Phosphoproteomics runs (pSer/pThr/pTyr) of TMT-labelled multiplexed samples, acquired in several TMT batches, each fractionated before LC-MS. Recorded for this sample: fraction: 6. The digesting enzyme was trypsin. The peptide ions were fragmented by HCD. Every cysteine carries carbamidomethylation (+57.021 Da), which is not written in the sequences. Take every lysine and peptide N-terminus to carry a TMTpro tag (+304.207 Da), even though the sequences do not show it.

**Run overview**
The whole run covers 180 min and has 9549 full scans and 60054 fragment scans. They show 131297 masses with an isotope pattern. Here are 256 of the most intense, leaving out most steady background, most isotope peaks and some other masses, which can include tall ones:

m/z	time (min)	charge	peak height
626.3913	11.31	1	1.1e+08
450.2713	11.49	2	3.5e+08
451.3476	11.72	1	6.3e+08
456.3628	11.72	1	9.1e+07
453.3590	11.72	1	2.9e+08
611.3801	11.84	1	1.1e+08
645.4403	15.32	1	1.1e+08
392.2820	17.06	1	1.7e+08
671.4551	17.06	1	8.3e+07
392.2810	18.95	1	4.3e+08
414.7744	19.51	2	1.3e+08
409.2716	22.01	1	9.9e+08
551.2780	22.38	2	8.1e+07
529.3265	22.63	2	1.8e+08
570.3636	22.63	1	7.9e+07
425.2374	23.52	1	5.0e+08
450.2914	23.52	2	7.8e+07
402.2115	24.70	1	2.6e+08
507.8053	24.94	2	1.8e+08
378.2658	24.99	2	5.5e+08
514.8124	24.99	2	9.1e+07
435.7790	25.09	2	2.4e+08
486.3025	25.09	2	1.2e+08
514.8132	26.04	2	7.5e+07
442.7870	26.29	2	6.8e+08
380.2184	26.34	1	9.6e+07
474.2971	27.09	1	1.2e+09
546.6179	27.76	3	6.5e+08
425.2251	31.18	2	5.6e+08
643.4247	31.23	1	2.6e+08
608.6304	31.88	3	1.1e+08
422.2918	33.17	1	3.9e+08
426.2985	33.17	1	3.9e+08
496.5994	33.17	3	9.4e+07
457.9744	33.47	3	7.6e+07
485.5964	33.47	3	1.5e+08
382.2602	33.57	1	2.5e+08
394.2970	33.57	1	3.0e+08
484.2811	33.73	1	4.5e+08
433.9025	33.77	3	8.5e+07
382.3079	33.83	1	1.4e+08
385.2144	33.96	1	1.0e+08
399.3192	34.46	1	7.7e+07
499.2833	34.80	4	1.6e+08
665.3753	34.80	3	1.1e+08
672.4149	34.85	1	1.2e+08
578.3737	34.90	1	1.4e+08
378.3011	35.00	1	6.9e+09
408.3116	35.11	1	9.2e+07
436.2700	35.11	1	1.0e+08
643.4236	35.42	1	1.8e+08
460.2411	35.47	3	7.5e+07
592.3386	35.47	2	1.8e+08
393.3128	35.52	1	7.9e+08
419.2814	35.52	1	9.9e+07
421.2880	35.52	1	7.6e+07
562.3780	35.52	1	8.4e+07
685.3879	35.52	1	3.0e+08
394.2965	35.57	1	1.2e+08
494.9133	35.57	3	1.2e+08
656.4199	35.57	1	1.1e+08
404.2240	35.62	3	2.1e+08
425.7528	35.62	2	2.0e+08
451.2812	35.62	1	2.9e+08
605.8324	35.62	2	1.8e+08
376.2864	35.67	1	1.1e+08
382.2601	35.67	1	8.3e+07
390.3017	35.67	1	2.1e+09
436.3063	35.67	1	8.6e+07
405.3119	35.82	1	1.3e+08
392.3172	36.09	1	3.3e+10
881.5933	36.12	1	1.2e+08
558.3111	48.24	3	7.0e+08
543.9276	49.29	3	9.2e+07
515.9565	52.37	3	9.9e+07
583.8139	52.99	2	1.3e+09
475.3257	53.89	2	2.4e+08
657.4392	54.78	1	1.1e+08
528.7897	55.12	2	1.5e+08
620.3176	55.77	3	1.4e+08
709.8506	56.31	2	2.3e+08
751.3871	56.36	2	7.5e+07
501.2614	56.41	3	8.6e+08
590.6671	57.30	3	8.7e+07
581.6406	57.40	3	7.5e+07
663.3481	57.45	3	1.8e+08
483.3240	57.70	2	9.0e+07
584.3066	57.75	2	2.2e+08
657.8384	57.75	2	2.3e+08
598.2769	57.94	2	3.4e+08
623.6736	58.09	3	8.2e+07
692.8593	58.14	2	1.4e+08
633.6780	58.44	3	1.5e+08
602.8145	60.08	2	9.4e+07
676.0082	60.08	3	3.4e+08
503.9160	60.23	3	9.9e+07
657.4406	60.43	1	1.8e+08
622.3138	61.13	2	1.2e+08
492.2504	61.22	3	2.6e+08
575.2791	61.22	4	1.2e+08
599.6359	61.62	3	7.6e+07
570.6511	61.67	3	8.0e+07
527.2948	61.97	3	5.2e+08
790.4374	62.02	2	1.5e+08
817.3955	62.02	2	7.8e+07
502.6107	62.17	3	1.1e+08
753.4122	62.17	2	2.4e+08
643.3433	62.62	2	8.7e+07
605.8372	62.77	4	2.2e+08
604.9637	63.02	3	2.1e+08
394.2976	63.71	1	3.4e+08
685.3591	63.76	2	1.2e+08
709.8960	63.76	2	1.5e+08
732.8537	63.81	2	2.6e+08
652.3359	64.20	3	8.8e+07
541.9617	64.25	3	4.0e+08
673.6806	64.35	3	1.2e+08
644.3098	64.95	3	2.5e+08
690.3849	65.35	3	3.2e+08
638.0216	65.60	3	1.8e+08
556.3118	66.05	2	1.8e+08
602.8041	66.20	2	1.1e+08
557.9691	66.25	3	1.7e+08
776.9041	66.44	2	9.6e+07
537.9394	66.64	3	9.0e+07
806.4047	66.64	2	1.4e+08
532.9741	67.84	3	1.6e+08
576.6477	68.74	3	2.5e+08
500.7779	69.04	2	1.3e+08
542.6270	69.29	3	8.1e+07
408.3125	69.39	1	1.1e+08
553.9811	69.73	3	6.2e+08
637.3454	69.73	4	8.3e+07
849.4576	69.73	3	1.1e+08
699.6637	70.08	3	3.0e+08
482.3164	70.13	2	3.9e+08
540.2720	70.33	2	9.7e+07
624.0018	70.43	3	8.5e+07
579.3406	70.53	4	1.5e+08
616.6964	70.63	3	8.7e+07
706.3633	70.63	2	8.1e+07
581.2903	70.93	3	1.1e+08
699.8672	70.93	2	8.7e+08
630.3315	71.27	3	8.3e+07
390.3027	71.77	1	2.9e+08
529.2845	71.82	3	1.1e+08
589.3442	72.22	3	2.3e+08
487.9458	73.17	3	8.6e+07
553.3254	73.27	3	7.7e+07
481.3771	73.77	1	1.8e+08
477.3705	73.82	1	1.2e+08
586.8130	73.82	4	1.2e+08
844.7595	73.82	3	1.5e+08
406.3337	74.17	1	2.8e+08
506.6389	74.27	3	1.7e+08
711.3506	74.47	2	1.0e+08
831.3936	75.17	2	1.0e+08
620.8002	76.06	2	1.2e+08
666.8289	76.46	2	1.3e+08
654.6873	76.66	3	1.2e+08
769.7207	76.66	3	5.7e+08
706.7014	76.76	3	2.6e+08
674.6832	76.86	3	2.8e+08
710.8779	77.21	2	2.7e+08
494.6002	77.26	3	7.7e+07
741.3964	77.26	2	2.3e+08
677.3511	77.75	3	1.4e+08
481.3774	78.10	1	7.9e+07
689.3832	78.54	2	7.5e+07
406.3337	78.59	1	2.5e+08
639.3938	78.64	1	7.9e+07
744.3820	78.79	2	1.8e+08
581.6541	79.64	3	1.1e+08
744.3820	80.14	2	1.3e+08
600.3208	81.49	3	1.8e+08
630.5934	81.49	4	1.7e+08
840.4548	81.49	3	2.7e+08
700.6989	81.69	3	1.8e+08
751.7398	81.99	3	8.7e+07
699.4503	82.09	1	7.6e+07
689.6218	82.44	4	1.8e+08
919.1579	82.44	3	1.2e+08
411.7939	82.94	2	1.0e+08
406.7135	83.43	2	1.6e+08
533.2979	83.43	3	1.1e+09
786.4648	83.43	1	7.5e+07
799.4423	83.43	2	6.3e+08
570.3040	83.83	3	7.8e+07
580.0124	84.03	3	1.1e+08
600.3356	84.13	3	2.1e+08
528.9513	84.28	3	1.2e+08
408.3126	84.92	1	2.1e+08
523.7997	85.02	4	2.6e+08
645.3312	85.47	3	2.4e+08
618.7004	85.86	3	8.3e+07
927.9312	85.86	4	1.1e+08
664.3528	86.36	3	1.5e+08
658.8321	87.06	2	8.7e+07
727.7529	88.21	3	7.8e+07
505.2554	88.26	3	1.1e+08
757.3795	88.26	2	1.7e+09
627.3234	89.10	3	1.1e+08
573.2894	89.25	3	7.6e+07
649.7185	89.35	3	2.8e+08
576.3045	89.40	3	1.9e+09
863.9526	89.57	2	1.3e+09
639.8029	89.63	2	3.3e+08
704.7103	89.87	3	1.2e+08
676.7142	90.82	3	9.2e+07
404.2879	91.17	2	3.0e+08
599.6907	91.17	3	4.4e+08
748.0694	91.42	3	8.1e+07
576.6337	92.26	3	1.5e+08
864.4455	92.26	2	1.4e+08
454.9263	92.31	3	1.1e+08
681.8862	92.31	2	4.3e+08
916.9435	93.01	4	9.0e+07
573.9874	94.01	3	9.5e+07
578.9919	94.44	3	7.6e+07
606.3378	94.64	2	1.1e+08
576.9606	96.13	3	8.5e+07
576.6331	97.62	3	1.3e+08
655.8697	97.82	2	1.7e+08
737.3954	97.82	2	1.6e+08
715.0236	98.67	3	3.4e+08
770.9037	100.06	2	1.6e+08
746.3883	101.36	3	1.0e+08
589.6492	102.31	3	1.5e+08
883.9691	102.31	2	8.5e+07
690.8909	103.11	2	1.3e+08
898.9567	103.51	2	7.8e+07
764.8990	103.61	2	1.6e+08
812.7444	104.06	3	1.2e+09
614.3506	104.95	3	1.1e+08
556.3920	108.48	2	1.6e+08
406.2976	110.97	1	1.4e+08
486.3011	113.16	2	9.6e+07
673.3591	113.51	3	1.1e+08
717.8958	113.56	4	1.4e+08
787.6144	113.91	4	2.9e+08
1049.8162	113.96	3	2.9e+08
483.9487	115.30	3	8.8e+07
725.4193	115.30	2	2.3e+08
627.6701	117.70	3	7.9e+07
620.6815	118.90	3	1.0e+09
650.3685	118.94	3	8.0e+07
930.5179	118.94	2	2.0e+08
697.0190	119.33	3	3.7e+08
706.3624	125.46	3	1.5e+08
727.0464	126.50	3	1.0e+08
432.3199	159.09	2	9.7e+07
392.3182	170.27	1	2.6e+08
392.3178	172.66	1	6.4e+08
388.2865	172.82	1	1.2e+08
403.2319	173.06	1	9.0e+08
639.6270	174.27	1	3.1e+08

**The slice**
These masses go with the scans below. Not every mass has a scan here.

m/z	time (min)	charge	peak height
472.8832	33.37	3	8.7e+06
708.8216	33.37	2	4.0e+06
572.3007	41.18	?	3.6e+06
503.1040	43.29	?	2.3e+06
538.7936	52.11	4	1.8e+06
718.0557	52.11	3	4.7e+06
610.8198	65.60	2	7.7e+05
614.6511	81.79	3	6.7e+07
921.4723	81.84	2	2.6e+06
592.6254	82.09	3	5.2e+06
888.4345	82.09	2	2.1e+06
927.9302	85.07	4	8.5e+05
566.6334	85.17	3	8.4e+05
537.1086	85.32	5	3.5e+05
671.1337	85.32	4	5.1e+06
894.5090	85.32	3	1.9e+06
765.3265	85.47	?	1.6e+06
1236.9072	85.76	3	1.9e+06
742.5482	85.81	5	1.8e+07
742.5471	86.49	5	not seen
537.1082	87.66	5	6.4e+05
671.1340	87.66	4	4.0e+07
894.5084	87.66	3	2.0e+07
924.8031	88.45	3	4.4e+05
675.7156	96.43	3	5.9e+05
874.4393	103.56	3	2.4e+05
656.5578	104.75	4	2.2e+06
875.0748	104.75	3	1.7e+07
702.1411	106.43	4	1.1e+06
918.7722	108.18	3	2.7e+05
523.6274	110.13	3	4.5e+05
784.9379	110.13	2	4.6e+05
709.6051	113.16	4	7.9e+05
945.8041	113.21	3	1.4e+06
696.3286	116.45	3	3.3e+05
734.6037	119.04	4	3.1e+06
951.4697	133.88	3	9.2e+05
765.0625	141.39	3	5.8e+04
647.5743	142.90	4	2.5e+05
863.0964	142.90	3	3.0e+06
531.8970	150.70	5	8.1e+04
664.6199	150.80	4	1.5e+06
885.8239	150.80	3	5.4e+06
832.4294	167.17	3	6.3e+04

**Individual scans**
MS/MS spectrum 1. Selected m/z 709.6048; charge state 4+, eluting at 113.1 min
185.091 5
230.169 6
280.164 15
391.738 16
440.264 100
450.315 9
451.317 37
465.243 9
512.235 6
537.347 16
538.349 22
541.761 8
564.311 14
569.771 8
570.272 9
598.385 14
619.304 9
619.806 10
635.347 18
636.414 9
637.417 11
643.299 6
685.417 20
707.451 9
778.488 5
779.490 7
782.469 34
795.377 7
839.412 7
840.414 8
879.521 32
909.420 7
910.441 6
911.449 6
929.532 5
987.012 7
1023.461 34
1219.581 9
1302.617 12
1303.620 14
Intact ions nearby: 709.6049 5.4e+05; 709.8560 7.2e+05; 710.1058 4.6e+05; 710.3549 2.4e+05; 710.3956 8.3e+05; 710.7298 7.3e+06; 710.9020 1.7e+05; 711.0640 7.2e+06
Match: CVACNNPVT[Phospho]PSLSTAPPSFK, tentative; alternatively CVACNNPVTPS[Phospho]LSTAPPSFK, doubtful; alternatively CVACNNPVTPSLS[Phospho]TAPPSFK, doubtful; alternatively CVACNNPVTPSLST[Phospho]APPSFK, doubtful
Assigned peaks (first sequence): 440.26 (y5++), 451.32 (y1), 782.47 (y4), 1023.46 (b6), 879.52 (y5), 685.42 (y3), 635.35 (b3), 391.74 (y4++), 1303.62 (b9-H3PO4 isotope), 564.31 (b2), 598.39 (y2), 1302.62 (b9-H3PO4), 465.24 (b1), 1219.58 (b8), 795.38 (b4), 909.42 (b5), 185.09 (int. PS)

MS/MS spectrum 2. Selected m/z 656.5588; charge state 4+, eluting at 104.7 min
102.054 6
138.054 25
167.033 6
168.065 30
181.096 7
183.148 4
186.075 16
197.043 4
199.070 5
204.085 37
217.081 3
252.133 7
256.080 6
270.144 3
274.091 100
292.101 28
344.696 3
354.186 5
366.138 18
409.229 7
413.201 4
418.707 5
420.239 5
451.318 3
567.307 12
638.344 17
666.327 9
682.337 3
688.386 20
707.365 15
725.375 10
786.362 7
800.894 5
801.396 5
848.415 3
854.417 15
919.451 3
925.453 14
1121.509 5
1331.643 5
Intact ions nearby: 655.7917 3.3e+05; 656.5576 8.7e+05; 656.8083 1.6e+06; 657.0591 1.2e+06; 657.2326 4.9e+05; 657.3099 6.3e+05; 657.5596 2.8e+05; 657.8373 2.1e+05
Match: DFASEAPTAPLSDACPLS[Phospho]PHR, fairly confident
Assigned peaks: 688.39 (y6-H3PO4), 638.34 (b3), 707.37 (b4-H2O), 854.42 (b5), 925.45 (b6), 567.31 (b2), 725.38 (b4), 666.33 (y12-H3PO4++), 786.36 (y6), 409.23 (y3), 252.13 (int. APT-H2O), 102.05 (immonium E), 801.40 (y15-H3PO4++ isotope), 420.24 (b1), 1331.64 (y12-H3PO4), 1121.51 (y10-H3PO4), 800.89 (y15-H3PO4++), 413.20 (int. PLSD), 848.42 (y7-H3PO4), 270.14 (int. APT), 919.45 (y8-H3PO4), 344.70 (y6-H3PO4++)

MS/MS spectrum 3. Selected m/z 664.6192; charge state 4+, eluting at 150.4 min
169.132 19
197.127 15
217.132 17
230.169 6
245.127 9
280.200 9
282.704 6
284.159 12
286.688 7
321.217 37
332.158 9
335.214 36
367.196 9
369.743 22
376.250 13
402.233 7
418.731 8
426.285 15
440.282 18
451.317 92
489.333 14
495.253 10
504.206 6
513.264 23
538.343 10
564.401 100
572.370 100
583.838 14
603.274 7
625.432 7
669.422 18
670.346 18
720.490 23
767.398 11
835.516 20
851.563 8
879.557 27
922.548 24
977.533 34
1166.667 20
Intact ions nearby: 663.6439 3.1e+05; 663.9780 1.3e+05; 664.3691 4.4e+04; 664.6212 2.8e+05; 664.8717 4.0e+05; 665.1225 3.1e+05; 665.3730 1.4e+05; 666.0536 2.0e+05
Match: AIT[Phospho]PPLPESTVPFSNGVLK, fairly confident
Assigned peaks: 564.40 (y2), 572.37 (b3-H3PO4), 451.32 (y1), 977.53 (b6), 879.56 (b6-H3PO4), 720.49 (y4), 169.13 (int. VP-CO), 670.35 (b3), 669.42 (b4-H3PO4), 217.13 (int. PF-CO), 197.13 (int. VP), 489.33 (b2), 376.25 (b1), 767.40 (b4), 332.16 (int. PFS), 245.13 (int. PF), 282.70 (y2++)

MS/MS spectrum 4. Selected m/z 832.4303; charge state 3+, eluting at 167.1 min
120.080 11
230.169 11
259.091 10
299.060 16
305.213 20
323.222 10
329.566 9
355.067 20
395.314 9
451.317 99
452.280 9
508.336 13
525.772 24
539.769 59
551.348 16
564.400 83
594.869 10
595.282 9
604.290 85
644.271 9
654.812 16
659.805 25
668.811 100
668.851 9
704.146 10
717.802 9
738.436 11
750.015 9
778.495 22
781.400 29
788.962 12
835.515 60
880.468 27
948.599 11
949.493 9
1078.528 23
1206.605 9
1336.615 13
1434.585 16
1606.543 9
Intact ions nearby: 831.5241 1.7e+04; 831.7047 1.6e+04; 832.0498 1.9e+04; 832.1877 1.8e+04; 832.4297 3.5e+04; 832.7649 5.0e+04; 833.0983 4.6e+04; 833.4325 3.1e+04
Match: FVDDVS[Phospho]EEELLGDVLK, confident
Assigned peaks: 451.32 (y1), 564.40 (y2), 835.52 (y5), 781.40 (b4), 880.47 (b5), 1078.53 (b7-H3PO4), 778.50 (y4), 305.21 (tag ion), 1434.59 (b9), 551.35 (b2), 1336.62 (b9-H3PO4), 120.08 (immonium F), 948.60 (y6), 259.09 (int. EE), 452.28 (b1), 949.49 (b6-H3PO4)

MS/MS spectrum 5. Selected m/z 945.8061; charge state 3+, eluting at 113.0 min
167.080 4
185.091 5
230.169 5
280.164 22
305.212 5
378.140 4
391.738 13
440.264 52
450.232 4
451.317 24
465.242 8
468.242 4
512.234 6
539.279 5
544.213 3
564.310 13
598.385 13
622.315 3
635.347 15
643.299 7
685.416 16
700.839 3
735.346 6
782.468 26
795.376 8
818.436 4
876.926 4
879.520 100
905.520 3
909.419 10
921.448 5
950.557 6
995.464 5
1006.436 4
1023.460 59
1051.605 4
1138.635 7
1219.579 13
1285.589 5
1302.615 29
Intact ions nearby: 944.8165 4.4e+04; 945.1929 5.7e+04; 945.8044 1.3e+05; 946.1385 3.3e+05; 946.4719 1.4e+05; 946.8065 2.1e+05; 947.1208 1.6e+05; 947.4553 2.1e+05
Match: CVACNNPVT[Phospho]PSLSTAPPSFK, leaning; alternatively CVACNNPVTPS[Phospho]LSTAPPSFK, doubtful
Assigned peaks (first sequence): 879.52 (y5), 1023.46 (b6), 440.26 (y5++), 1302.62 (b9-H3PO4), 782.47 (y4), 451.32 (y1), 685.42 (y3), 635.35 (b3), 598.39 (y2), 1219.58 (b8), 564.31 (b2), 391.74 (y4++), 909.42 (b5), 465.24 (b1), 795.38 (b4), 1138.64 (y8), 950.56 (y6), 185.09 (int. PS), 305.21 (tag ion), 995.46 (a6), 1006.44 (b6-NH3), 1051.61 (y7), 167.08 (int. PS-H2O), 378.14 (int. PVT[Phospho])

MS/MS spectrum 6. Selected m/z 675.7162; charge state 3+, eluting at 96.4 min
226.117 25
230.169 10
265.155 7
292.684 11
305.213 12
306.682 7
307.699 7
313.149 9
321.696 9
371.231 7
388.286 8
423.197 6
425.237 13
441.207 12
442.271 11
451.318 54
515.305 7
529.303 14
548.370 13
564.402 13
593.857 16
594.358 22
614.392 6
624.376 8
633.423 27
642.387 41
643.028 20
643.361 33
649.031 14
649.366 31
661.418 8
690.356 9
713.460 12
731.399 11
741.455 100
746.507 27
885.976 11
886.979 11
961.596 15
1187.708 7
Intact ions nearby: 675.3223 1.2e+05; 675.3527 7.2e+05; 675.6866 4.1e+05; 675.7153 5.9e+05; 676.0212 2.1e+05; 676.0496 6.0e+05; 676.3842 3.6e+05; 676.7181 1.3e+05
Match: HSLVPQSQIS[Phospho]LK, confident
Assigned peaks: 741.46 (b4), 451.32 (y1), 642.39 (b3), 633.42 (y3-H3PO4), 746.51 (y4-H3PO4), 226.12 (int. PQ), 594.36 (y8-H3PO4++ isotope), 593.86 (y8-H3PO4++), 961.60 (y6-H3PO4), 529.30 (b2), 564.40 (y2), 713.46 (a4), 441.21 (int. PQSQ), 305.21 (tag ion), 731.40 (y3), 442.27 (b1), 321.70 (b3++), 313.15 (int. PQS), 624.38 (b3-H2O), 265.16 (b2++), 371.23 (b4++), 614.39 (a3)

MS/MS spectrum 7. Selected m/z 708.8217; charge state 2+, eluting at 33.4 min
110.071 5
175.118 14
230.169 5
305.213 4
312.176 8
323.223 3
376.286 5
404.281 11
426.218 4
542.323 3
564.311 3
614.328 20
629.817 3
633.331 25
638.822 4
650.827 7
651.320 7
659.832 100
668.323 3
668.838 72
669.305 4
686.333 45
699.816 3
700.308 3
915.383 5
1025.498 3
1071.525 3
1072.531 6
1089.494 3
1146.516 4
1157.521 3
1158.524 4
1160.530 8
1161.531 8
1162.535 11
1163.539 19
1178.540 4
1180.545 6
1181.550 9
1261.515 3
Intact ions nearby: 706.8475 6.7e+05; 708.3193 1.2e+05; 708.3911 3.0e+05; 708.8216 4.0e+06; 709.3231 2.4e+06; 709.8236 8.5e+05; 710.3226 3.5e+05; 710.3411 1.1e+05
Match: VCS[Phospho]PYNHR, confident
Assigned peaks: 659.83 (p-H3PO4++), 686.33 (y5), 633.33 (b3-H3PO4), 175.12 (y1), 404.28 (b1), 312.18 (y2), 110.07 (immonium H), 376.29 (a1), 915.38 (y7-H3PO4), 426.22 (y3), 305.21 (tag ion), 669.31 (y5-NH3), 700.31 (p-NH3++), 564.31 (b2), 699.82 (p-H2O++)

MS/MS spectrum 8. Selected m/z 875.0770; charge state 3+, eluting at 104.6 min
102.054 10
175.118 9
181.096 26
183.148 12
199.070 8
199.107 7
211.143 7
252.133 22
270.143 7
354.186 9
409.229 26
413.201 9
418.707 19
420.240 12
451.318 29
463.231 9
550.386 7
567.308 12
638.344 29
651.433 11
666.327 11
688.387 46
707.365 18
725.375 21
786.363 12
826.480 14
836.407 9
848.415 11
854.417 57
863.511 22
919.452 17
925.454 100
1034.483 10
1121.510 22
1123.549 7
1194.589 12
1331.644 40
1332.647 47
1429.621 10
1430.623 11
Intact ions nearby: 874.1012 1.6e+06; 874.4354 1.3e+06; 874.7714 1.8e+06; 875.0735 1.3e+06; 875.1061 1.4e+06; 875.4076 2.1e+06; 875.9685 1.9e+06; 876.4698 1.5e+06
The same neutral mass as scan 2, in a different charge state and at about the same time. The peaks in common include scan 2's b1, b2, b3, b4, b5, b6, y3 and y6.
Match: DFASEAPTAPLSDACPLS[Phospho]PHR, confident
Assigned peaks: 925.45 (b6), 854.42 (b5), 1332.65 (y12-H3PO4 isotope), 688.39 (y6-H3PO4), 1331.64 (y12-H3PO4), 638.34 (b3), 409.23 (y3), 181.10 (int. PT-H2O), 252.13 (int. APT-H2O), 1121.51 (y10-H3PO4), 725.38 (b4), 707.37 (b4-H2O), 919.45 (y8-H3PO4), 183.15 (int. PL-CO), 1194.59 (b9), 786.36 (y6), 567.31 (b2), 420.24 (b1), 666.33 (y12-H3PO4++), 848.42 (y7-H3PO4), 1430.62 (y12 isotope), 102.05 (immonium E), 1429.62 (y12), 1034.48 (y9-H3PO4), 413.20 (int. PLSD), 836.41 (b5-H2O), 175.12 (y1), 211.14 (int. PL), 1123.55 (b8), 199.11 (int. PT), 270.14 (int. APT)

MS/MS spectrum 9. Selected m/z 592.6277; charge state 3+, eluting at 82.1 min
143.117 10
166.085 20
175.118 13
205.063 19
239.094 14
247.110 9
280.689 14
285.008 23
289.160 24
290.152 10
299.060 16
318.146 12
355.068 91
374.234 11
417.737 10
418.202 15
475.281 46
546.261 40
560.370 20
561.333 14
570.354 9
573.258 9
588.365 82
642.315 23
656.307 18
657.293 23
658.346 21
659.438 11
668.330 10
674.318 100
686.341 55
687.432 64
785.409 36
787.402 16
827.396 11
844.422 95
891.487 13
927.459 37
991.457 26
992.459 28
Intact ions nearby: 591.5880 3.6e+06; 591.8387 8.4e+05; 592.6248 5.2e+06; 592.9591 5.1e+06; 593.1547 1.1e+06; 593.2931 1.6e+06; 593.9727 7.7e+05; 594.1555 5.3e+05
Match: S[Phospho]TLVM[Oxidation]GIQQENR, fairly confident
Assigned peaks: 674.32 (y5), 844.42 (y7), 588.37 (b3-H3PO4), 687.43 (b4-H3PO4), 686.34 (b3), 475.28 (b2-H3PO4), 546.26 (y4), 927.46 (y8-CH4SO), 785.41 (b4), 992.46 (y8 isotope), 991.46 (y8), 289.16 (y2), 657.29 (y5-NH3), 658.35 (a3), 205.06 (int. M[Oxidation]G), 656.31 (y5-H2O), 787.40 (y6), 418.20 (y3), 891.49 (b6-H3PO4), 175.12 (y1), 318.15 (int. M[Oxidation]GI), 827.40 (y7-NH3), 668.33 (b3-H2O), 573.26 (b2), 247.11 (int. VM[Oxidation])

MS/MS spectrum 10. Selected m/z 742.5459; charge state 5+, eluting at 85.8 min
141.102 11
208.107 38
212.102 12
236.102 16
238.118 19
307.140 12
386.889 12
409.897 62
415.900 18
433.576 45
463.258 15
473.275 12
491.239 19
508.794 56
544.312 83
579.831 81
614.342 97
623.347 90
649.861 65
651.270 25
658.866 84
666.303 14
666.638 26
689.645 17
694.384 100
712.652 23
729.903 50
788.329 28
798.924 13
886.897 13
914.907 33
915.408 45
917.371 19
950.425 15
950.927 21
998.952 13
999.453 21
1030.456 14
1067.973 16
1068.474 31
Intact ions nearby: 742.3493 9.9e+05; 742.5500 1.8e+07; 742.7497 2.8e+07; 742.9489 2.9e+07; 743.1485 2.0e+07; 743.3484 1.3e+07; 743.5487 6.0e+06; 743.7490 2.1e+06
Match: RPAASSAAAASAAASS[Phospho]PAGGGGEAQELLEHCGVCR, leaning; alternatively RPAASSAAAASAAAS[Phospho]SPAGGGGEAQELLEHCGVCR, doubtful
Assigned peaks (first sequence): 694.38 (b13++), 614.34 (b11-H2O++), 623.35 (b11++), 658.87 (b12++), 544.31 (b9++), 579.83 (b10++), 649.86 (b12-H2O++), 508.79 (b8++), 729.90 (b14++), 915.41 (y17++ isotope), 914.91 (y17++), 788.33 (y6), 666.64 (y19+++ isotope), 651.27 (y5), 950.93 (y18++ isotope), 999.45 (y19++ isotope), 917.37 (y7), 491.24 (y4), 950.43 (y18++), 1030.46 (y8), 666.30 (y19+++), 998.95 (y19++), 473.28 (b7++)

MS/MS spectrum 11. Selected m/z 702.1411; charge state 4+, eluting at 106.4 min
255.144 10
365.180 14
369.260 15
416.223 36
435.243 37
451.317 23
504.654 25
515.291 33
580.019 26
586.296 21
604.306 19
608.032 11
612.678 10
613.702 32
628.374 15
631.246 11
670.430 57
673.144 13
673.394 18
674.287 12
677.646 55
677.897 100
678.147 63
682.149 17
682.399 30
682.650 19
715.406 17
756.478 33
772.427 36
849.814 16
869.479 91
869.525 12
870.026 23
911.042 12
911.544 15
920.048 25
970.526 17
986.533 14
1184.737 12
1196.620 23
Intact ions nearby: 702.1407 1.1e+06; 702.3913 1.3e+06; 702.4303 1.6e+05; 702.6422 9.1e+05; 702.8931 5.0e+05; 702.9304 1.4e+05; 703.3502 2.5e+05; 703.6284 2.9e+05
Match: KPS[Phospho]RLPLEPETPGSLVGSPR, leaning
Assigned peaks: 677.90 (p-H3PO4++++ isotope), 869.48 (y9), 678.15 (p-H3PO4++++ 2nd isotope), 677.65 (p-H3PO4++++), 435.24 (y9++), 772.43 (y8), 416.22 (y4), 756.48 (b8-H3PO4++), 515.29 (y5), 920.05 (b11-H3PO4++), 1196.62 (y12), 870.03 (b10-H3PO4++ isotope), 715.41 (y7), 970.53 (y10), 628.37 (y6), 369.26 (b1++), 869.53 (b10-H3PO4++), 255.14 (y2-NH3), 612.68 (b10+++)

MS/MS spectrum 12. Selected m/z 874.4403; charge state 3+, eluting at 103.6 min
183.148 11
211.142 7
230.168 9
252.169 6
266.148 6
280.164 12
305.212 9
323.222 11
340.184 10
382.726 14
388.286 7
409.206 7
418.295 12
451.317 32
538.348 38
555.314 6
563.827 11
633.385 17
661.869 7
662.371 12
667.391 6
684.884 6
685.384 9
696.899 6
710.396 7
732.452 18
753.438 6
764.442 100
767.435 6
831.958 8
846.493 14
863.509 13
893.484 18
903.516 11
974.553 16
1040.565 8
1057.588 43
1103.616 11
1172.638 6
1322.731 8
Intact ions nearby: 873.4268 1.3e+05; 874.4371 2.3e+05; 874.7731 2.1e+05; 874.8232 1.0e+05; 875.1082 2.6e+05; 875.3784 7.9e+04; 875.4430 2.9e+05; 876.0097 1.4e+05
Match: LSQVNGAT[Phospho]PVS[Phospho]PIEPESK, confident
Assigned peaks: 764.44 (y4), 1057.59 (b8-H3PO4), 538.35 (y2), 451.32 (y1), 893.48 (y5), 732.45 (b4), 633.39 (b3), 974.55 (b7), 846.49 (b5), 382.73 (y4++), 418.30 (b1), 1103.62 (y7), 903.52 (b6), 183.15 (int. PI-CO), 340.18 (int. PIE), 305.21 (tag ion), 685.38 (y10-H3PO4++ isotope), 211.14 (int. PI), 1172.64 (y8-H3PO4), 684.88 (y10-H3PO4++), 667.39 (y3)

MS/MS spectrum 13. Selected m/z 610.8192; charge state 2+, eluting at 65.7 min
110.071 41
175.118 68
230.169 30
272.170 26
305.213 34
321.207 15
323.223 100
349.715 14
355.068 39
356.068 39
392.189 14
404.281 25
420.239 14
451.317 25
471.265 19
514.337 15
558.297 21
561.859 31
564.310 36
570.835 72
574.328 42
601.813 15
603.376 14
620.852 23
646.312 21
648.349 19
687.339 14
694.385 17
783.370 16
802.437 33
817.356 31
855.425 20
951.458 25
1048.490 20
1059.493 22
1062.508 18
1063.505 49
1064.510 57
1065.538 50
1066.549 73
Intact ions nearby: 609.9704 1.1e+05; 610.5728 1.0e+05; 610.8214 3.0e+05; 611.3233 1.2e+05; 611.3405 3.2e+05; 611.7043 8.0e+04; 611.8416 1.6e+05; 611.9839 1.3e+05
Match: VGAAY[Phospho]SLR, doubtful; alternatively VGAAYS[Phospho]LR, doubtful
Assigned peaks (first sequence): 175.12 (y1), 305.21 (tag ion), 817.36 (y7), 404.28 (b1), 601.81 (p-H2O++), 514.34 (b3-H2O), 603.38 (b4)

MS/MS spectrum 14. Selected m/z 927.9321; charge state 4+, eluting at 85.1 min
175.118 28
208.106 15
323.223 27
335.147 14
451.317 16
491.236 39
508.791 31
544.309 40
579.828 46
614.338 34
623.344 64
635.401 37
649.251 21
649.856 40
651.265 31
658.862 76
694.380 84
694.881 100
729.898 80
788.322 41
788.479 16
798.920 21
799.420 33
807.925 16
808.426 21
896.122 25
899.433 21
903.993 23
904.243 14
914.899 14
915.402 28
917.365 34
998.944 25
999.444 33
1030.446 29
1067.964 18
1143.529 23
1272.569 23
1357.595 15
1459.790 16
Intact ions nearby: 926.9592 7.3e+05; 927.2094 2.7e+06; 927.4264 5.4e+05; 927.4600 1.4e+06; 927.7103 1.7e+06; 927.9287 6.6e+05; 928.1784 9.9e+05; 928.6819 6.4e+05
Match: RPAASSAAAASAAASS[Phospho]PAGGGGEAQELLEHCGVCR, fairly confident; alternatively RPAASSAAAASAAAS[Phospho]SPAGGGGEAQELLEHCGVCR, doubtful
Assigned peaks (first sequence): 694.88 (b13++ isotope), 694.38 (b13++), 729.90 (b14++), 658.86 (b12++), 623.34 (b11++), 579.83 (b10++), 788.32 (y6), 649.86 (b12-H2O++), 544.31 (b9++), 491.24 (y4), 917.37 (y7), 614.34 (b11-H2O++), 999.44 (y19++ isotope), 651.27 (y5), 508.79 (b8++), 1030.45 (y8), 175.12 (y1), 915.40 (y17++ isotope), 998.94 (y19++), 1272.57 (y10), 1143.53 (y9), 808.43 (b16-H3PO4++ isotope), 807.93 (b16-H3PO4++), 335.15 (y2), 914.90 (y17++)

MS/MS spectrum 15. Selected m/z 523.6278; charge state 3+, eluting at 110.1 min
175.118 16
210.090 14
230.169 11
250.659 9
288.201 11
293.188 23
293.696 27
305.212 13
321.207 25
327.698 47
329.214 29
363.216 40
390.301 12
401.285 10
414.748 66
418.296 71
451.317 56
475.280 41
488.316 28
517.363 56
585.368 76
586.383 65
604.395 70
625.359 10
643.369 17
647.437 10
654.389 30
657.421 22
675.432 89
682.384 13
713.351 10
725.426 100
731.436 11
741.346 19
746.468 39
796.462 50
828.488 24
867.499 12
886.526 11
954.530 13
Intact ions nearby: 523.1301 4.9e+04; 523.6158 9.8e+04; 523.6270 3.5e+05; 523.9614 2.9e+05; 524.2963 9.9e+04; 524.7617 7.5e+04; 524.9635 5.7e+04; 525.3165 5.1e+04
Match: LVSAAAS[Phospho]PSLIR, confident
Assigned peaks: 725.43 (y7-H3PO4), 675.43 (b4), 585.37 (y5), 418.30 (b1), 604.40 (b3), 586.38 (b3-H2O), 517.36 (b2), 796.46 (y8-H3PO4), 327.70 (y6-H3PO4++), 363.22 (y7-H3PO4++), 746.47 (b5), 654.39 (y6-H3PO4), 488.32 (y4), 293.19 (y5++), 657.42 (b4-H2O), 175.12 (y1), 305.21 (tag ion), 954.53 (y10-H3PO4), 867.50 (y9-H3PO4), 390.30 (a1), 288.20 (y2), 886.53 (b7-H3PO4), 647.44 (a4), 401.29 (y3)

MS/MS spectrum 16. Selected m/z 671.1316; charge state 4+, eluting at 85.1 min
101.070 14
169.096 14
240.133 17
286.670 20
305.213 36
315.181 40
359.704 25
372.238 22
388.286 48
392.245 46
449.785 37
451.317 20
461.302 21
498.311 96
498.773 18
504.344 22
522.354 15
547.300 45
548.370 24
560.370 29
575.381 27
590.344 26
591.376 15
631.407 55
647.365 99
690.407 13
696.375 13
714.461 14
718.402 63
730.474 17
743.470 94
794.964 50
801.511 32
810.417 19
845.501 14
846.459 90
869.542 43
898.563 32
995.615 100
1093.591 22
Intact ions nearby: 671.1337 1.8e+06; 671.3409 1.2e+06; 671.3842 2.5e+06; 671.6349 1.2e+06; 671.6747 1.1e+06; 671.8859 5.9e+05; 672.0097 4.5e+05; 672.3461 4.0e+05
Match: SPTGAQPAAAKPPPLS[Phospho]AK, confident
Assigned peaks: 995.62 (y7-H3PO4), 647.37 (b4), 498.31 (y7-H3PO4++), 743.47 (int. PAAAK), 846.46 (b6), 718.40 (b5), 794.96 (b11++), 392.25 (b1), 547.30 (y7++), 869.54 (y12-H3PO4++), 449.79 (y6-H3PO4++), 305.21 (tag ion), 801.51 (y5-H3PO4), 898.56 (y6-H3PO4), 575.38 (int. AAK), 590.34 (b3), 1093.59 (y7), 504.34 (y2-H2O), 461.30 (a2), 451.32 (y1), 498.77 (y6++), 240.13 (int. PAA), 522.35 (y2), 591.38 (y3-H3PO4), 101.07 (immonium Q), 169.10 (int. PA), 714.46 (y8-H3PO4++), 690.41 (a5)

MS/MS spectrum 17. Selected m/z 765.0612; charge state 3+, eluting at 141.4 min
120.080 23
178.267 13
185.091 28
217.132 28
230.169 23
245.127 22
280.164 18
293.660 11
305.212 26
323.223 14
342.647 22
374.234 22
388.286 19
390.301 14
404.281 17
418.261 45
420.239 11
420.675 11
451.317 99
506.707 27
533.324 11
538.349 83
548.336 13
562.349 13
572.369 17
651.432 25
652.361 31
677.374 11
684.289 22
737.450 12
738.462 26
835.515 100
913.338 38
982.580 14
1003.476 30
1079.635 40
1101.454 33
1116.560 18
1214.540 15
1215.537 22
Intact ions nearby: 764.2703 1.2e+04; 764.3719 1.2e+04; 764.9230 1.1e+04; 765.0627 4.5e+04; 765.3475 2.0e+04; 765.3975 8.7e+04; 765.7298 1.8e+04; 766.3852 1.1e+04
Match: S[Phospho]PDCSVALPFPSISK, confident
Assigned peaks: 835.52 (y5), 451.32 (y1), 538.35 (y2), 418.26 (y5++), 1079.64 (y7), 913.34 (b5-H2O), 1101.45 (b7), 1003.48 (b7-H3PO4), 185.09 (int. PS), 217.13 (int. PF-CO), 305.21 (tag ion), 738.46 (y4), 651.43 (y3), 120.08 (immonium F), 245.13 (int. PF), 684.29 (b3), 1215.54 (b8 isotope), 1116.56 (b8-H3PO4), 1214.54 (b8), 982.58 (y6)

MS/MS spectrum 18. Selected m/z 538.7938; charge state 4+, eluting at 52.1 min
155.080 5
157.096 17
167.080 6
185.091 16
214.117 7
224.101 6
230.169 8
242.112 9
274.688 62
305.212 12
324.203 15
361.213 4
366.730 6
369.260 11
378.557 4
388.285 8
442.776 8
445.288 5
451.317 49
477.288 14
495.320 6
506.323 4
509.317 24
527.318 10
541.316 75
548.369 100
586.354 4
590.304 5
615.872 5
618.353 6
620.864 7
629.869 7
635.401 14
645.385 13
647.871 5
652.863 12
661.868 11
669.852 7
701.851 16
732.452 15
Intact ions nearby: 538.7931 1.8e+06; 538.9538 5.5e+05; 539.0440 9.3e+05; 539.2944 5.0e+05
Match: KM[Oxidation]S[Phospho]QPGSPSPK, confident
Assigned peaks: 548.37 (y2), 541.32 (b4-H3PO4++), 274.69 (y2++), 451.32 (y1), 157.10 (int. SP-CO), 185.09 (int. SP), 701.85 (b7-H2O++), 732.45 (y4), 635.40 (y3), 477.29 (b3-H3PO4++), 305.21 (tag ion), 369.26 (b1++), 661.87 (b7-H3PO4++), 242.11 (int. PGS), 442.78 (b2++), 167.08 (int. SP-H2O), 618.35 (b6-H3PO4++), 366.73 (y4++), 224.10 (int. PGS-H2O), 590.30 (b4++), 155.08 (int. PG)

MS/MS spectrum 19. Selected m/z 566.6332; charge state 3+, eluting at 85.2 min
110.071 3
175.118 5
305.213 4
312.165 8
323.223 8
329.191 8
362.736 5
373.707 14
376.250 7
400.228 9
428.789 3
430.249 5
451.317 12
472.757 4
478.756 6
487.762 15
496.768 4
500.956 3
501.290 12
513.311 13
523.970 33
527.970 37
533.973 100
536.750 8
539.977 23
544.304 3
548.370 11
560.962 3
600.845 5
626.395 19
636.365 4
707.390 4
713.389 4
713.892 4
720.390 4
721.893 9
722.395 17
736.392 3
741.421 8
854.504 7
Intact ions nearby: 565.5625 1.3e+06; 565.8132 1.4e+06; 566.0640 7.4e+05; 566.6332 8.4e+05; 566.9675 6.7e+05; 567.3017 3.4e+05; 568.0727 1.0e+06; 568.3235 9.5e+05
Match: RESS[Phospho]LDILAPGR, leaning; alternatively RES[Phospho]SLDILAPGR, doubtful
Assigned peaks (first sequence): 533.97 (p-H3PO4+++), 626.40 (y6), 487.76 (b6-H3PO4++), 373.71 (b4-H3PO4++), 513.31 (y5), 400.23 (y4), 312.17 (y3-NH3), 329.19 (y3), 536.75 (b6++), 741.42 (y7), 854.50 (y8), 430.25 (b5-H3PO4++), 175.12 (y1), 600.85 (b8-H3PO4++), 636.37 (b9-H3PO4++), 305.21 (tag ion), 544.30 (b7-H3PO4++), 560.96 (p-NH3+++)

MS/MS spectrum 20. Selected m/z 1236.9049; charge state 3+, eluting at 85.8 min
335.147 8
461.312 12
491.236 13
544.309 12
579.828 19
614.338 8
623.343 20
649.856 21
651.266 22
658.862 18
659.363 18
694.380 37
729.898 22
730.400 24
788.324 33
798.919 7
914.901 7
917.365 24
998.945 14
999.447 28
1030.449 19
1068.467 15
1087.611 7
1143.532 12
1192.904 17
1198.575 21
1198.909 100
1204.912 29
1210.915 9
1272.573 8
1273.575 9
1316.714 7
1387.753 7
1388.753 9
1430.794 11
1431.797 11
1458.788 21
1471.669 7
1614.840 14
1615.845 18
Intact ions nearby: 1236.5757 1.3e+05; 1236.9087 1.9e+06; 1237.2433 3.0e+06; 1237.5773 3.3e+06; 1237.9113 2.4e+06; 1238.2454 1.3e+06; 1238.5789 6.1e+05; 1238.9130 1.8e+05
Same neutral mass as scan 14, in a different charge state. Shared peaks include that scan's y5, y6, y7, y8, y9, y10, y17++ and y19++.
Match: RPAASSAAAASAAASS[Phospho]PAGGGGEAQELLEHCGVCR, fairly confident
Assigned peaks: 694.38 (b13++), 788.32 (y6), 999.45 (y19++ isotope), 730.40 (b14++ isotope), 917.37 (y7), 729.90 (b14++), 651.27 (y5), 1458.79 (b14), 649.86 (b12-H2O++), 623.34 (b11++), 579.83 (b10++), 1030.45 (y8), 659.36 (b12++ isotope), 1615.85 (b16-H3PO4 isotope), 658.86 (b12++), 998.95 (y19++), 1614.84 (b16-H3PO4), 491.24 (y4), 1143.53 (y9), 461.31 (b1), 544.31 (b9++), 1431.80 (a14 isotope), 1430.79 (a14), 1273.58 (y10 isotope), 1388.75 (b13 isotope), 1272.57 (y10), 614.34 (b11-H2O++), 335.15 (y2), 914.90 (y17++), 1471.67 (y12), 1087.61 (b9), 1316.71 (b12), 1387.75 (b13)

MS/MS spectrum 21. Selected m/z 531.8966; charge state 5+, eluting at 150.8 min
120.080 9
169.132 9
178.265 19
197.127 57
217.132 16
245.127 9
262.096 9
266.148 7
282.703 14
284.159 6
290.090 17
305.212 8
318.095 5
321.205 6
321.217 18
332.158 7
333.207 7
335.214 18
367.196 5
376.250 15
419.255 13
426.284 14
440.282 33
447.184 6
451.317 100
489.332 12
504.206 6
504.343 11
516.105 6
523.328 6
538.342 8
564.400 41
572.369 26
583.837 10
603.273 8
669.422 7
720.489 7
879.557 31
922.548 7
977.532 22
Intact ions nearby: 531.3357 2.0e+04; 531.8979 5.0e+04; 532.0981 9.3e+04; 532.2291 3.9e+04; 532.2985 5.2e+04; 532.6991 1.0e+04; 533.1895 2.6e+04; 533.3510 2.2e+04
Same neutral mass as scan 3, in a different charge state and at about the same time. The peaks in common include that scan's b1, b2, b6, y1, y2, y2++ and y4.
Match: AIT[Phospho]PPLPESTVPFSNGVLK, fairly confident
Assigned peaks: 451.32 (y1), 197.13 (int. VP), 564.40 (y2), 879.56 (b6-H3PO4), 572.37 (b3-H3PO4), 977.53 (b6), 217.13 (int. PF-CO), 376.25 (b1), 282.70 (y2++), 489.33 (b2), 120.08 (immonium F), 169.13 (int. VP-CO), 245.13 (int. PF), 305.21 (tag ion), 669.42 (b4-H3PO4), 720.49 (y4), 332.16 (int. PFS)

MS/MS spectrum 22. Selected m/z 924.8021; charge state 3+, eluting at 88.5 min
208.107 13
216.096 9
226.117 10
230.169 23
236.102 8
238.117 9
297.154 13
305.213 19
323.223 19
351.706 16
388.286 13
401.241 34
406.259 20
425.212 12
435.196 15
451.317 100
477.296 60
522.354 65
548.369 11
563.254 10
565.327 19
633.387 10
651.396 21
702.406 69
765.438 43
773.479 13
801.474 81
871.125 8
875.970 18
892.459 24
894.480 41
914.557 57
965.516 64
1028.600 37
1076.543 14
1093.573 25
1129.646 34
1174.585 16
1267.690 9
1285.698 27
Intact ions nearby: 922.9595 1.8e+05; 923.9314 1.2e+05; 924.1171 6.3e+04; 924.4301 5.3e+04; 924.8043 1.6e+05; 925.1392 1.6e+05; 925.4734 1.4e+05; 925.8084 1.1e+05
Match: TAPQVLNTSS[Phospho]PAQQAENEAK, leaning; alternatively TAPQVLNTS[Phospho]SPAQQAENEAK, doubtful
Assigned peaks (first sequence): 451.32 (y1), 801.47 (b5), 702.41 (b4), 522.35 (y2), 965.52 (y6), 477.30 (b2), 914.56 (b6), 765.44 (y4), 894.48 (y5), 1028.60 (b7), 1129.65 (b8), 1285.70 (b10-H3PO4), 1093.57 (y7), 651.40 (y3), 406.26 (b1), 305.21 (tag ion), 1076.54 (y7-NH3), 297.15 (int. APQ), 773.48 (a5), 425.21 (int. PAQQ), 633.39 (y3-H2O), 226.12 (int. PQ), 216.10 (int. NT)

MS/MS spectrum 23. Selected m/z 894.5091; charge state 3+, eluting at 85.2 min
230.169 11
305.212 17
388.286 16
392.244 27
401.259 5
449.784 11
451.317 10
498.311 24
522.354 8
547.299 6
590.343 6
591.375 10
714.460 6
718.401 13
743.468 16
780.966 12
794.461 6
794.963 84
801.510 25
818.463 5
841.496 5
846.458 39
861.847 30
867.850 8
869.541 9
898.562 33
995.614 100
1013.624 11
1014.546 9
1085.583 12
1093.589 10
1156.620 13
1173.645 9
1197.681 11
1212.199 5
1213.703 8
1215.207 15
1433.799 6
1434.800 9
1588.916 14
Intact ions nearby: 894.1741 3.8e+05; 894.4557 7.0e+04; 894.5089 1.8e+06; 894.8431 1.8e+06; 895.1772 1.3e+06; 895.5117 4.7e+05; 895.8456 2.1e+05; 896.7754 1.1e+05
The same neutral mass as scan 16, in a different charge state and at about the same time. Shared peaks include that scan's b3, b5, b6, b11++, y1, y2, y7 and y7++.
Match: SPTGAQPAAAKPPPLS[Phospho]AK, confident
Assigned peaks: 995.61 (y7-H3PO4), 794.96 (b11++), 846.46 (b6), 898.56 (y6-H3PO4), 861.85 (p-H3PO4+++), 392.24 (b1), 801.51 (y5-H3PO4), 498.31 (y7-H3PO4++), 305.21 (tag ion), 743.47 (int. PAAAK), 1588.92 (b11), 718.40 (b5), 1156.62 (b10), 1085.58 (b9), 449.78 (y6-H3PO4++), 591.38 (y3-H3PO4), 451.32 (y1), 1093.59 (y7), 869.54 (y12-H3PO4++), 1014.55 (b8), 522.35 (y2), 590.34 (b3), 547.30 (y7++), 714.46 (y8-H3PO4++), 401.26 (y5-H3PO4++), 818.46 (a6)

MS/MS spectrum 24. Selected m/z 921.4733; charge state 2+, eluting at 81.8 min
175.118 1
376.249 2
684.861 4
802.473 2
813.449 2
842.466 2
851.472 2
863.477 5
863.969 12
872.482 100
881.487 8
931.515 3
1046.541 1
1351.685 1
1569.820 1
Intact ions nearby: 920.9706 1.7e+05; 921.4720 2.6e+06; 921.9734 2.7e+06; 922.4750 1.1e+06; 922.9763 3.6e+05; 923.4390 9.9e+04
Match: APS[Phospho]RDEGSLLLGSR, fairly confident
Assigned peaks: 872.48 (p-H3PO4++), 684.86 (y13-H3PO4++), 931.52 (y9), 376.25 (b1), 813.45 (b5-H3PO4), 802.47 (y8), 175.12 (y1), 1046.54 (y10)

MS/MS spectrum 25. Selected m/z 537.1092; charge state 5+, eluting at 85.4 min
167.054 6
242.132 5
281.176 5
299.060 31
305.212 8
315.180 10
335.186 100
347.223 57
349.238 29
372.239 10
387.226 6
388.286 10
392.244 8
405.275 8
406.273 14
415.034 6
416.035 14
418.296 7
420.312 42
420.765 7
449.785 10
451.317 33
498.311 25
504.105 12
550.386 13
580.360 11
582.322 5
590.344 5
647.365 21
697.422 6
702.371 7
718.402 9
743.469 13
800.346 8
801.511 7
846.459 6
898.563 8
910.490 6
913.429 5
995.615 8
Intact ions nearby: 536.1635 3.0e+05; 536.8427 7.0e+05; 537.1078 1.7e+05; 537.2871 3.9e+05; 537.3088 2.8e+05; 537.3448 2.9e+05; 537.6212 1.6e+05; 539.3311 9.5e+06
The same neutral mass as scan 23, at another charge and at about the same time. Recurring here: that scan's b1, b3, b5, b6 and y1.
Match: SPTGAQPAAAKPPPLS[Phospho]AK, fairly confident
Assigned peaks: 451.32 (y1), 498.31 (y7-H3PO4++), 647.37 (b4), 743.47 (int. PAAAK), 449.79 (y6-H3PO4++), 718.40 (b5), 392.24 (b1), 898.56 (y6-H3PO4), 995.62 (y7-H3PO4), 305.21 (tag ion), 801.51 (y5-H3PO4), 846.46 (b6), 590.34 (b3)

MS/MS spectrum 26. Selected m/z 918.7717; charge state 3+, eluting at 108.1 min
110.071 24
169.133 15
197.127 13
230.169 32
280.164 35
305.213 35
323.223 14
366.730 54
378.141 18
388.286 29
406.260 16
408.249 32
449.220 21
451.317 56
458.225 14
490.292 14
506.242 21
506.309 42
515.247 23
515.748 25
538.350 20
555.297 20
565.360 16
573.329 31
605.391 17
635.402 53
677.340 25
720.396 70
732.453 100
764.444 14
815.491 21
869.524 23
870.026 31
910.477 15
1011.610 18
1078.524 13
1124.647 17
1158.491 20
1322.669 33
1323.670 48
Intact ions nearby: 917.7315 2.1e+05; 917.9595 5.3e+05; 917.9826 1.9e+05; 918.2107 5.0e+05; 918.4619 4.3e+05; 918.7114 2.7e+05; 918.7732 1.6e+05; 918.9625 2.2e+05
Match: ANT[Phospho]FPCTPVSGEPVT[Phospho]PPSK, fairly confident
Assigned peaks: 732.45 (y4), 720.40 (b4-H3PO4), 451.32 (y1), 366.73 (y4++), 635.40 (y3), 506.31 (y7-H3PO4++), 305.21 (tag ion), 408.25 (y5-H3PO4++), 573.33 (b3-H3PO4), 815.49 (y5-H3PO4), 555.30 (y7++), 538.35 (y2), 1158.49 (b7-H2O), 378.14 (int. PVT[Phospho]), 1011.61 (y7-H3PO4), 169.13 (int. PV-CO), 490.29 (b2), 197.13 (int. PV), 1078.52 (b7-H3PO4)

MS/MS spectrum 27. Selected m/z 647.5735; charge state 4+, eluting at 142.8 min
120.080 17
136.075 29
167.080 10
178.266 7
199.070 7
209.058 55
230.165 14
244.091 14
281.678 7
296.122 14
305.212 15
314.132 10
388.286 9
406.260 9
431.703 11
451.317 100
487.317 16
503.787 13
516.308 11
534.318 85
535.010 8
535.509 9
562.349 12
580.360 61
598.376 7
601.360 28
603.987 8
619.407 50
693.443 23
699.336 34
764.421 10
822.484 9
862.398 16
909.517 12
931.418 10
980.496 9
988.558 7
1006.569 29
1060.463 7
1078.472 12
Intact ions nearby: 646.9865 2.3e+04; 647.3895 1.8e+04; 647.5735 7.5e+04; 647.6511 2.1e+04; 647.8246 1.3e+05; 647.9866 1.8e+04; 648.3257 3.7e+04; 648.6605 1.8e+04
Match: S[Phospho]INYSELDQFPSELEK, fairly confident
Assigned peaks: 451.32 (y1), 580.36 (y2), 699.34 (b3), 1006.57 (y6), 136.08 (immonium Y), 601.36 (b3-H3PO4), 693.44 (y3), 120.08 (immonium F), 487.32 (b2-H3PO4), 862.40 (b4), 305.21 (tag ion), 244.09 (int. DQ), 296.12 (int. PSE-H2O), 503.79 (y6++), 1078.47 (b6), 562.35 (y2-H2O), 909.52 (y5), 764.42 (b4-H3PO4), 314.13 (int. PSE), 931.42 (b5-H2O), 822.48 (y4), 980.50 (b6-H3PO4), 1060.46 (b6-H2O), 281.68 (y2-H2O++), 988.56 (y6-H2O)

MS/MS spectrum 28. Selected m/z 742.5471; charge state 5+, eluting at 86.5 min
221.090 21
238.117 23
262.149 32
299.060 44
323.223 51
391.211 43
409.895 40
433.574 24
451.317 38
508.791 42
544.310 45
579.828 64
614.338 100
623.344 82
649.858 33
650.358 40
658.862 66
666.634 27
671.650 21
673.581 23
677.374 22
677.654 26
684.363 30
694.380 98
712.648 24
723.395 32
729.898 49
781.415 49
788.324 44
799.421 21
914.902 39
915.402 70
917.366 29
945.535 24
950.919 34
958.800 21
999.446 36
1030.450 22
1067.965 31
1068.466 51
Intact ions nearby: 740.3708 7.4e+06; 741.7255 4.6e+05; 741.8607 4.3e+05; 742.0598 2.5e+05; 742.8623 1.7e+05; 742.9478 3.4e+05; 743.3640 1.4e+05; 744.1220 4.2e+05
Same neutral mass as scan 14, in a different charge state. The peaks in common include scan 14's b11++, b12++, b13++, b14++, y6, y7, y8 and y17++.
Match: RPAASSAAAASAAASS[Phospho]PAGGGGEAQELLEHCGVCR, leaning; alternatively RPAASSAAAASAAAS[Phospho]SPAGGGGEAQELLEHCGVCR, doubtful
Assigned peaks (first sequence): 614.34 (b11-H2O++), 694.38 (b13++), 623.34 (b11++), 915.40 (y17++ isotope), 658.86 (b12++), 579.83 (b10++), 729.90 (b14++), 544.31 (b9++), 788.32 (y6), 508.79 (b8++), 650.36 (b12-H2O++ isotope), 914.90 (y17++), 649.86 (b12-H2O++), 917.37 (y7), 945.54 (b7), 1030.45 (y8)

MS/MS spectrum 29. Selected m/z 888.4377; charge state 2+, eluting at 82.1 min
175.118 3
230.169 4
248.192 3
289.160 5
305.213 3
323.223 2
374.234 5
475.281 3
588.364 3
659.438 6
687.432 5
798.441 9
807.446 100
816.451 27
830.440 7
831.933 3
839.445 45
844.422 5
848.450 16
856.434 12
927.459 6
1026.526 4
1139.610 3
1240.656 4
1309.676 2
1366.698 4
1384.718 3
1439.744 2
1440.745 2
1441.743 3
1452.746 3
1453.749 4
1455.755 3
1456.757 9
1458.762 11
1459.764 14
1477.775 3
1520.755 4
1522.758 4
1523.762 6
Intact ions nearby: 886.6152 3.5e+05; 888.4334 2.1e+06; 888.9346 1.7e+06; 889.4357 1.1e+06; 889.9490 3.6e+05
Same neutral mass as scan 9, at another charge and at about the same time. Recurring here: that scan's y1, y2 and y7.
Match: S[Phospho]TLVM[Oxidation]GIQQENR, fairly confident
Assigned peaks: 839.45 (p-H3PO4++), 856.43 (p-CH4SO++), 927.46 (y8-CH4SO), 844.42 (y7), 289.16 (y2), 687.43 (b4-H3PO4), 1026.53 (y9-CH4SO), 175.12 (y1), 305.21 (tag ion), 588.36 (b3-H3PO4), 1139.61 (y10-CH4SO), 475.28 (b2-H3PO4)

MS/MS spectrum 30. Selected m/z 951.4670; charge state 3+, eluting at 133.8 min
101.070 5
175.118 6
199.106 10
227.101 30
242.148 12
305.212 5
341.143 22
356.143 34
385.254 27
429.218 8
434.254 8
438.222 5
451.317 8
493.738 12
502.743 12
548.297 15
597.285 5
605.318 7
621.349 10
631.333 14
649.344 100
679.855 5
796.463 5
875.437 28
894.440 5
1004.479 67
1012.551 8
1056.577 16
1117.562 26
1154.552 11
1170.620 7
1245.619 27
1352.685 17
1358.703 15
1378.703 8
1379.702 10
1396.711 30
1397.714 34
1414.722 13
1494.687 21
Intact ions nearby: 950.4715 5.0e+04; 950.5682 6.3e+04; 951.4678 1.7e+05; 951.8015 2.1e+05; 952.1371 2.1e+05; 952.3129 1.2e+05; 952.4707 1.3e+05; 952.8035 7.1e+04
Match: ENTPEELQLPENPYLQTS[Phospho]PLR, fairly confident; alternatively ENTPEELQLPENPYLQT[Phospho]SPLR, doubtful
Assigned peaks (first sequence): 649.34 (b3), 1004.48 (b6), 356.14 (int. PEE), 1397.71 (y12-H3PO4 isotope), 1396.71 (y12-H3PO4), 227.10 (int. PE), 875.44 (b5), 1245.62 (b8), 385.25 (y3), 1117.56 (b7), 341.14 (int. PEN), 1494.69 (y12), 1056.58 (y9-H3PO4), 548.30 (b2), 1358.70 (b9), 631.33 (b3-H2O), 242.15 (int. LQ), 1154.55 (y9), 199.11 (int. TP), 621.35 (a3), 434.25 (b1), 1170.62 (y10-H3PO4), 175.12 (y1), 597.29 (int. PEELQ), 101.07 (immonium Q), 796.46 (y7-H3PO4), 305.21 (tag ion), 894.44 (y7)

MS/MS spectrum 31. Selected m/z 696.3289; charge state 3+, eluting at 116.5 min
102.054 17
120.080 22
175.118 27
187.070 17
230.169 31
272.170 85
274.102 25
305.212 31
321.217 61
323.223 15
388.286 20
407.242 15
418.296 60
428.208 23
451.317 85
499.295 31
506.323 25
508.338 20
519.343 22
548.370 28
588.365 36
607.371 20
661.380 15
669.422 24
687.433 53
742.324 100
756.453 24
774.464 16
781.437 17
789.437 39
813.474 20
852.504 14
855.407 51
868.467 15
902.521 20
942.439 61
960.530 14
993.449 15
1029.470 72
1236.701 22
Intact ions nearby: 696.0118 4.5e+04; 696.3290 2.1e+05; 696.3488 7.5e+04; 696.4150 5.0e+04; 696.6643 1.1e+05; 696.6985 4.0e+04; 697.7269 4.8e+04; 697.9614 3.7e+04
Match: LTS[Phospho]VSGESSLY[Phospho]NLPR, fairly confident; alternatively LTSVS[Phospho]GESSLY[Phospho]NLPR, doubtful
Assigned peaks (first sequence): 742.32 (y5), 272.17 (y2), 1029.47 (y8), 942.44 (y7), 418.30 (b1), 687.43 (b4-H3PO4), 855.41 (y6), 588.37 (b3-H3PO4), 499.30 (y4), 305.21 (tag ion), 175.12 (y1), 274.10 (int. SGE), 428.21 (y6++), 519.34 (b2), 187.07 (int. GE), 102.05 (immonium E), 774.46 (b5-H3PO4), 960.53 (b7-H3PO4)

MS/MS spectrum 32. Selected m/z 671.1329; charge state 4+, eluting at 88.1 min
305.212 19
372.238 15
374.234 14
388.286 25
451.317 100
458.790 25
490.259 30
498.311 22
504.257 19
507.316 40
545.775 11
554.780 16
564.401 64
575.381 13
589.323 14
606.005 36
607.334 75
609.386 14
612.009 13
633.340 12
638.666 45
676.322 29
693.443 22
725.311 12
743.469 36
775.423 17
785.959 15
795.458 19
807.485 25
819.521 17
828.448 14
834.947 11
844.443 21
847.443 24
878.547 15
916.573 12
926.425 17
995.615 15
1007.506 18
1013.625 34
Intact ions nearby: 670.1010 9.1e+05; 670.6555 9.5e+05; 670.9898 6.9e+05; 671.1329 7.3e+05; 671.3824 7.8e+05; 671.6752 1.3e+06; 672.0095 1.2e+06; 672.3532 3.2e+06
Match: S[Phospho]PTGAQPAAAKPPPLSAK, fairly confident
Assigned peaks: 451.32 (y1), 507.32 (y7++), 743.47 (int. PAAAK), 1013.63 (y7), 458.79 (y6++), 498.31 (y7-H2O++), 305.21 (tag ion), 926.43 (b6), 819.52 (y5), 785.96 (b11-H3PO4++), 995.62 (y7-H2O), 878.55 (y12++), 828.45 (b6-H3PO4), 609.39 (y3), 575.38 (int. AAK), 916.57 (y6), 834.95 (b11++)

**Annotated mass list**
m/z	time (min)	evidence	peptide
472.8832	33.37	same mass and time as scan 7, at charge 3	VCS[Phospho]PYNHR
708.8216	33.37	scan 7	VCS[Phospho]PYNHR
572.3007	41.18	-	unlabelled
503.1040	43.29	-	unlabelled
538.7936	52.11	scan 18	KM[Oxidation]S[Phospho]QPGSPSPK
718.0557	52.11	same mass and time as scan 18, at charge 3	KM[Oxidation]S[Phospho]QPGSPSPK
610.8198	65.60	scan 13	VGAAY[Phospho]SLR (only a guess)
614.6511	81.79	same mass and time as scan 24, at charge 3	APS[Phospho]RDEGSLLLGSR
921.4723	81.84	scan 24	APS[Phospho]RDEGSLLLGSR
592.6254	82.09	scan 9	S[Phospho]TLVM[Oxidation]GIQQENR
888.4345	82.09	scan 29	S[Phospho]TLVM[Oxidation]GIQQENR
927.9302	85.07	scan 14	RPAASSAAAASAAASS[Phospho]PAGGGGEAQELLEHCGVCR (site uncertain)
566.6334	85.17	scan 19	RESS[Phospho]LDILAPGR (site uncertain)
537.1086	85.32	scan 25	SPTGAQPAAAKPPPLS[Phospho]AK
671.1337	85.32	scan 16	SPTGAQPAAAKPPPLS[Phospho]AK
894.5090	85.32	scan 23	SPTGAQPAAAKPPPLS[Phospho]AK
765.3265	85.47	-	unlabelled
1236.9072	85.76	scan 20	RPAASSAAAASAAASS[Phospho]PAGGGGEAQELLEHCGVCR
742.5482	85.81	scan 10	RPAASSAAAASAAASS[Phospho]PAGGGGEAQELLEHCGVCR (site uncertain)
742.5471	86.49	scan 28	RPAASSAAAASAAASS[Phospho]PAGGGGEAQELLEHCGVCR (site uncertain)
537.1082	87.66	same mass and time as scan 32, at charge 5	S[Phospho]PTGAQPAAAKPPPLSAK
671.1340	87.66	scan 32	S[Phospho]PTGAQPAAAKPPPLSAK
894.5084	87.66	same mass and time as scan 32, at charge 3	S[Phospho]PTGAQPAAAKPPPLSAK
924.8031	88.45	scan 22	TAPQVLNTSS[Phospho]PAQQAENEAK (site uncertain)
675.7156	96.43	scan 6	HSLVPQSQIS[Phospho]LK
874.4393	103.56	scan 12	LSQVNGAT[Phospho]PVS[Phospho]PIEPESK
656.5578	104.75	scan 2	DFASEAPTAPLSDACPLS[Phospho]PHR
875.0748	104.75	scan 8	DFASEAPTAPLSDACPLS[Phospho]PHR
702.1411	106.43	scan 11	KPS[Phospho]RLPLEPETPGSLVGSPR (uncertain)
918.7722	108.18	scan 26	ANT[Phospho]FPCTPVSGEPVT[Phospho]PPSK
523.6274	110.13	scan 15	LVSAAAS[Phospho]PSLIR
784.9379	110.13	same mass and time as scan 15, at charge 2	LVSAAAS[Phospho]PSLIR
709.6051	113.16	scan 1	CVACNNPVT[Phospho]PSLSTAPPSFK (site uncertain)
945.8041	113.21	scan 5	CVACNNPVT[Phospho]PSLSTAPPSFK (site uncertain)
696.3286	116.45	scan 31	LTS[Phospho]VSGESSLY[Phospho]NLPR (site uncertain)
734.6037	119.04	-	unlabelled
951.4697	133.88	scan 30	ENTPEELQLPENPYLQTS[Phospho]PLR (site uncertain)
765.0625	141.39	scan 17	S[Phospho]PDCSVALPFPSISK
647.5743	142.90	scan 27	S[Phospho]INYSELDQFPSELEK
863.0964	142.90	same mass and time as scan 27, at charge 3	S[Phospho]INYSELDQFPSELEK
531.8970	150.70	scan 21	AIT[Phospho]PPLPESTVPFSNGVLK
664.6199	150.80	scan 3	AIT[Phospho]PPLPESTVPFSNGVLK
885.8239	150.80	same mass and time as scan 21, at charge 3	AIT[Phospho]PPLPESTVPFSNGVLK
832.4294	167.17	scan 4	FVDDVS[Phospho]EEELLGDVLK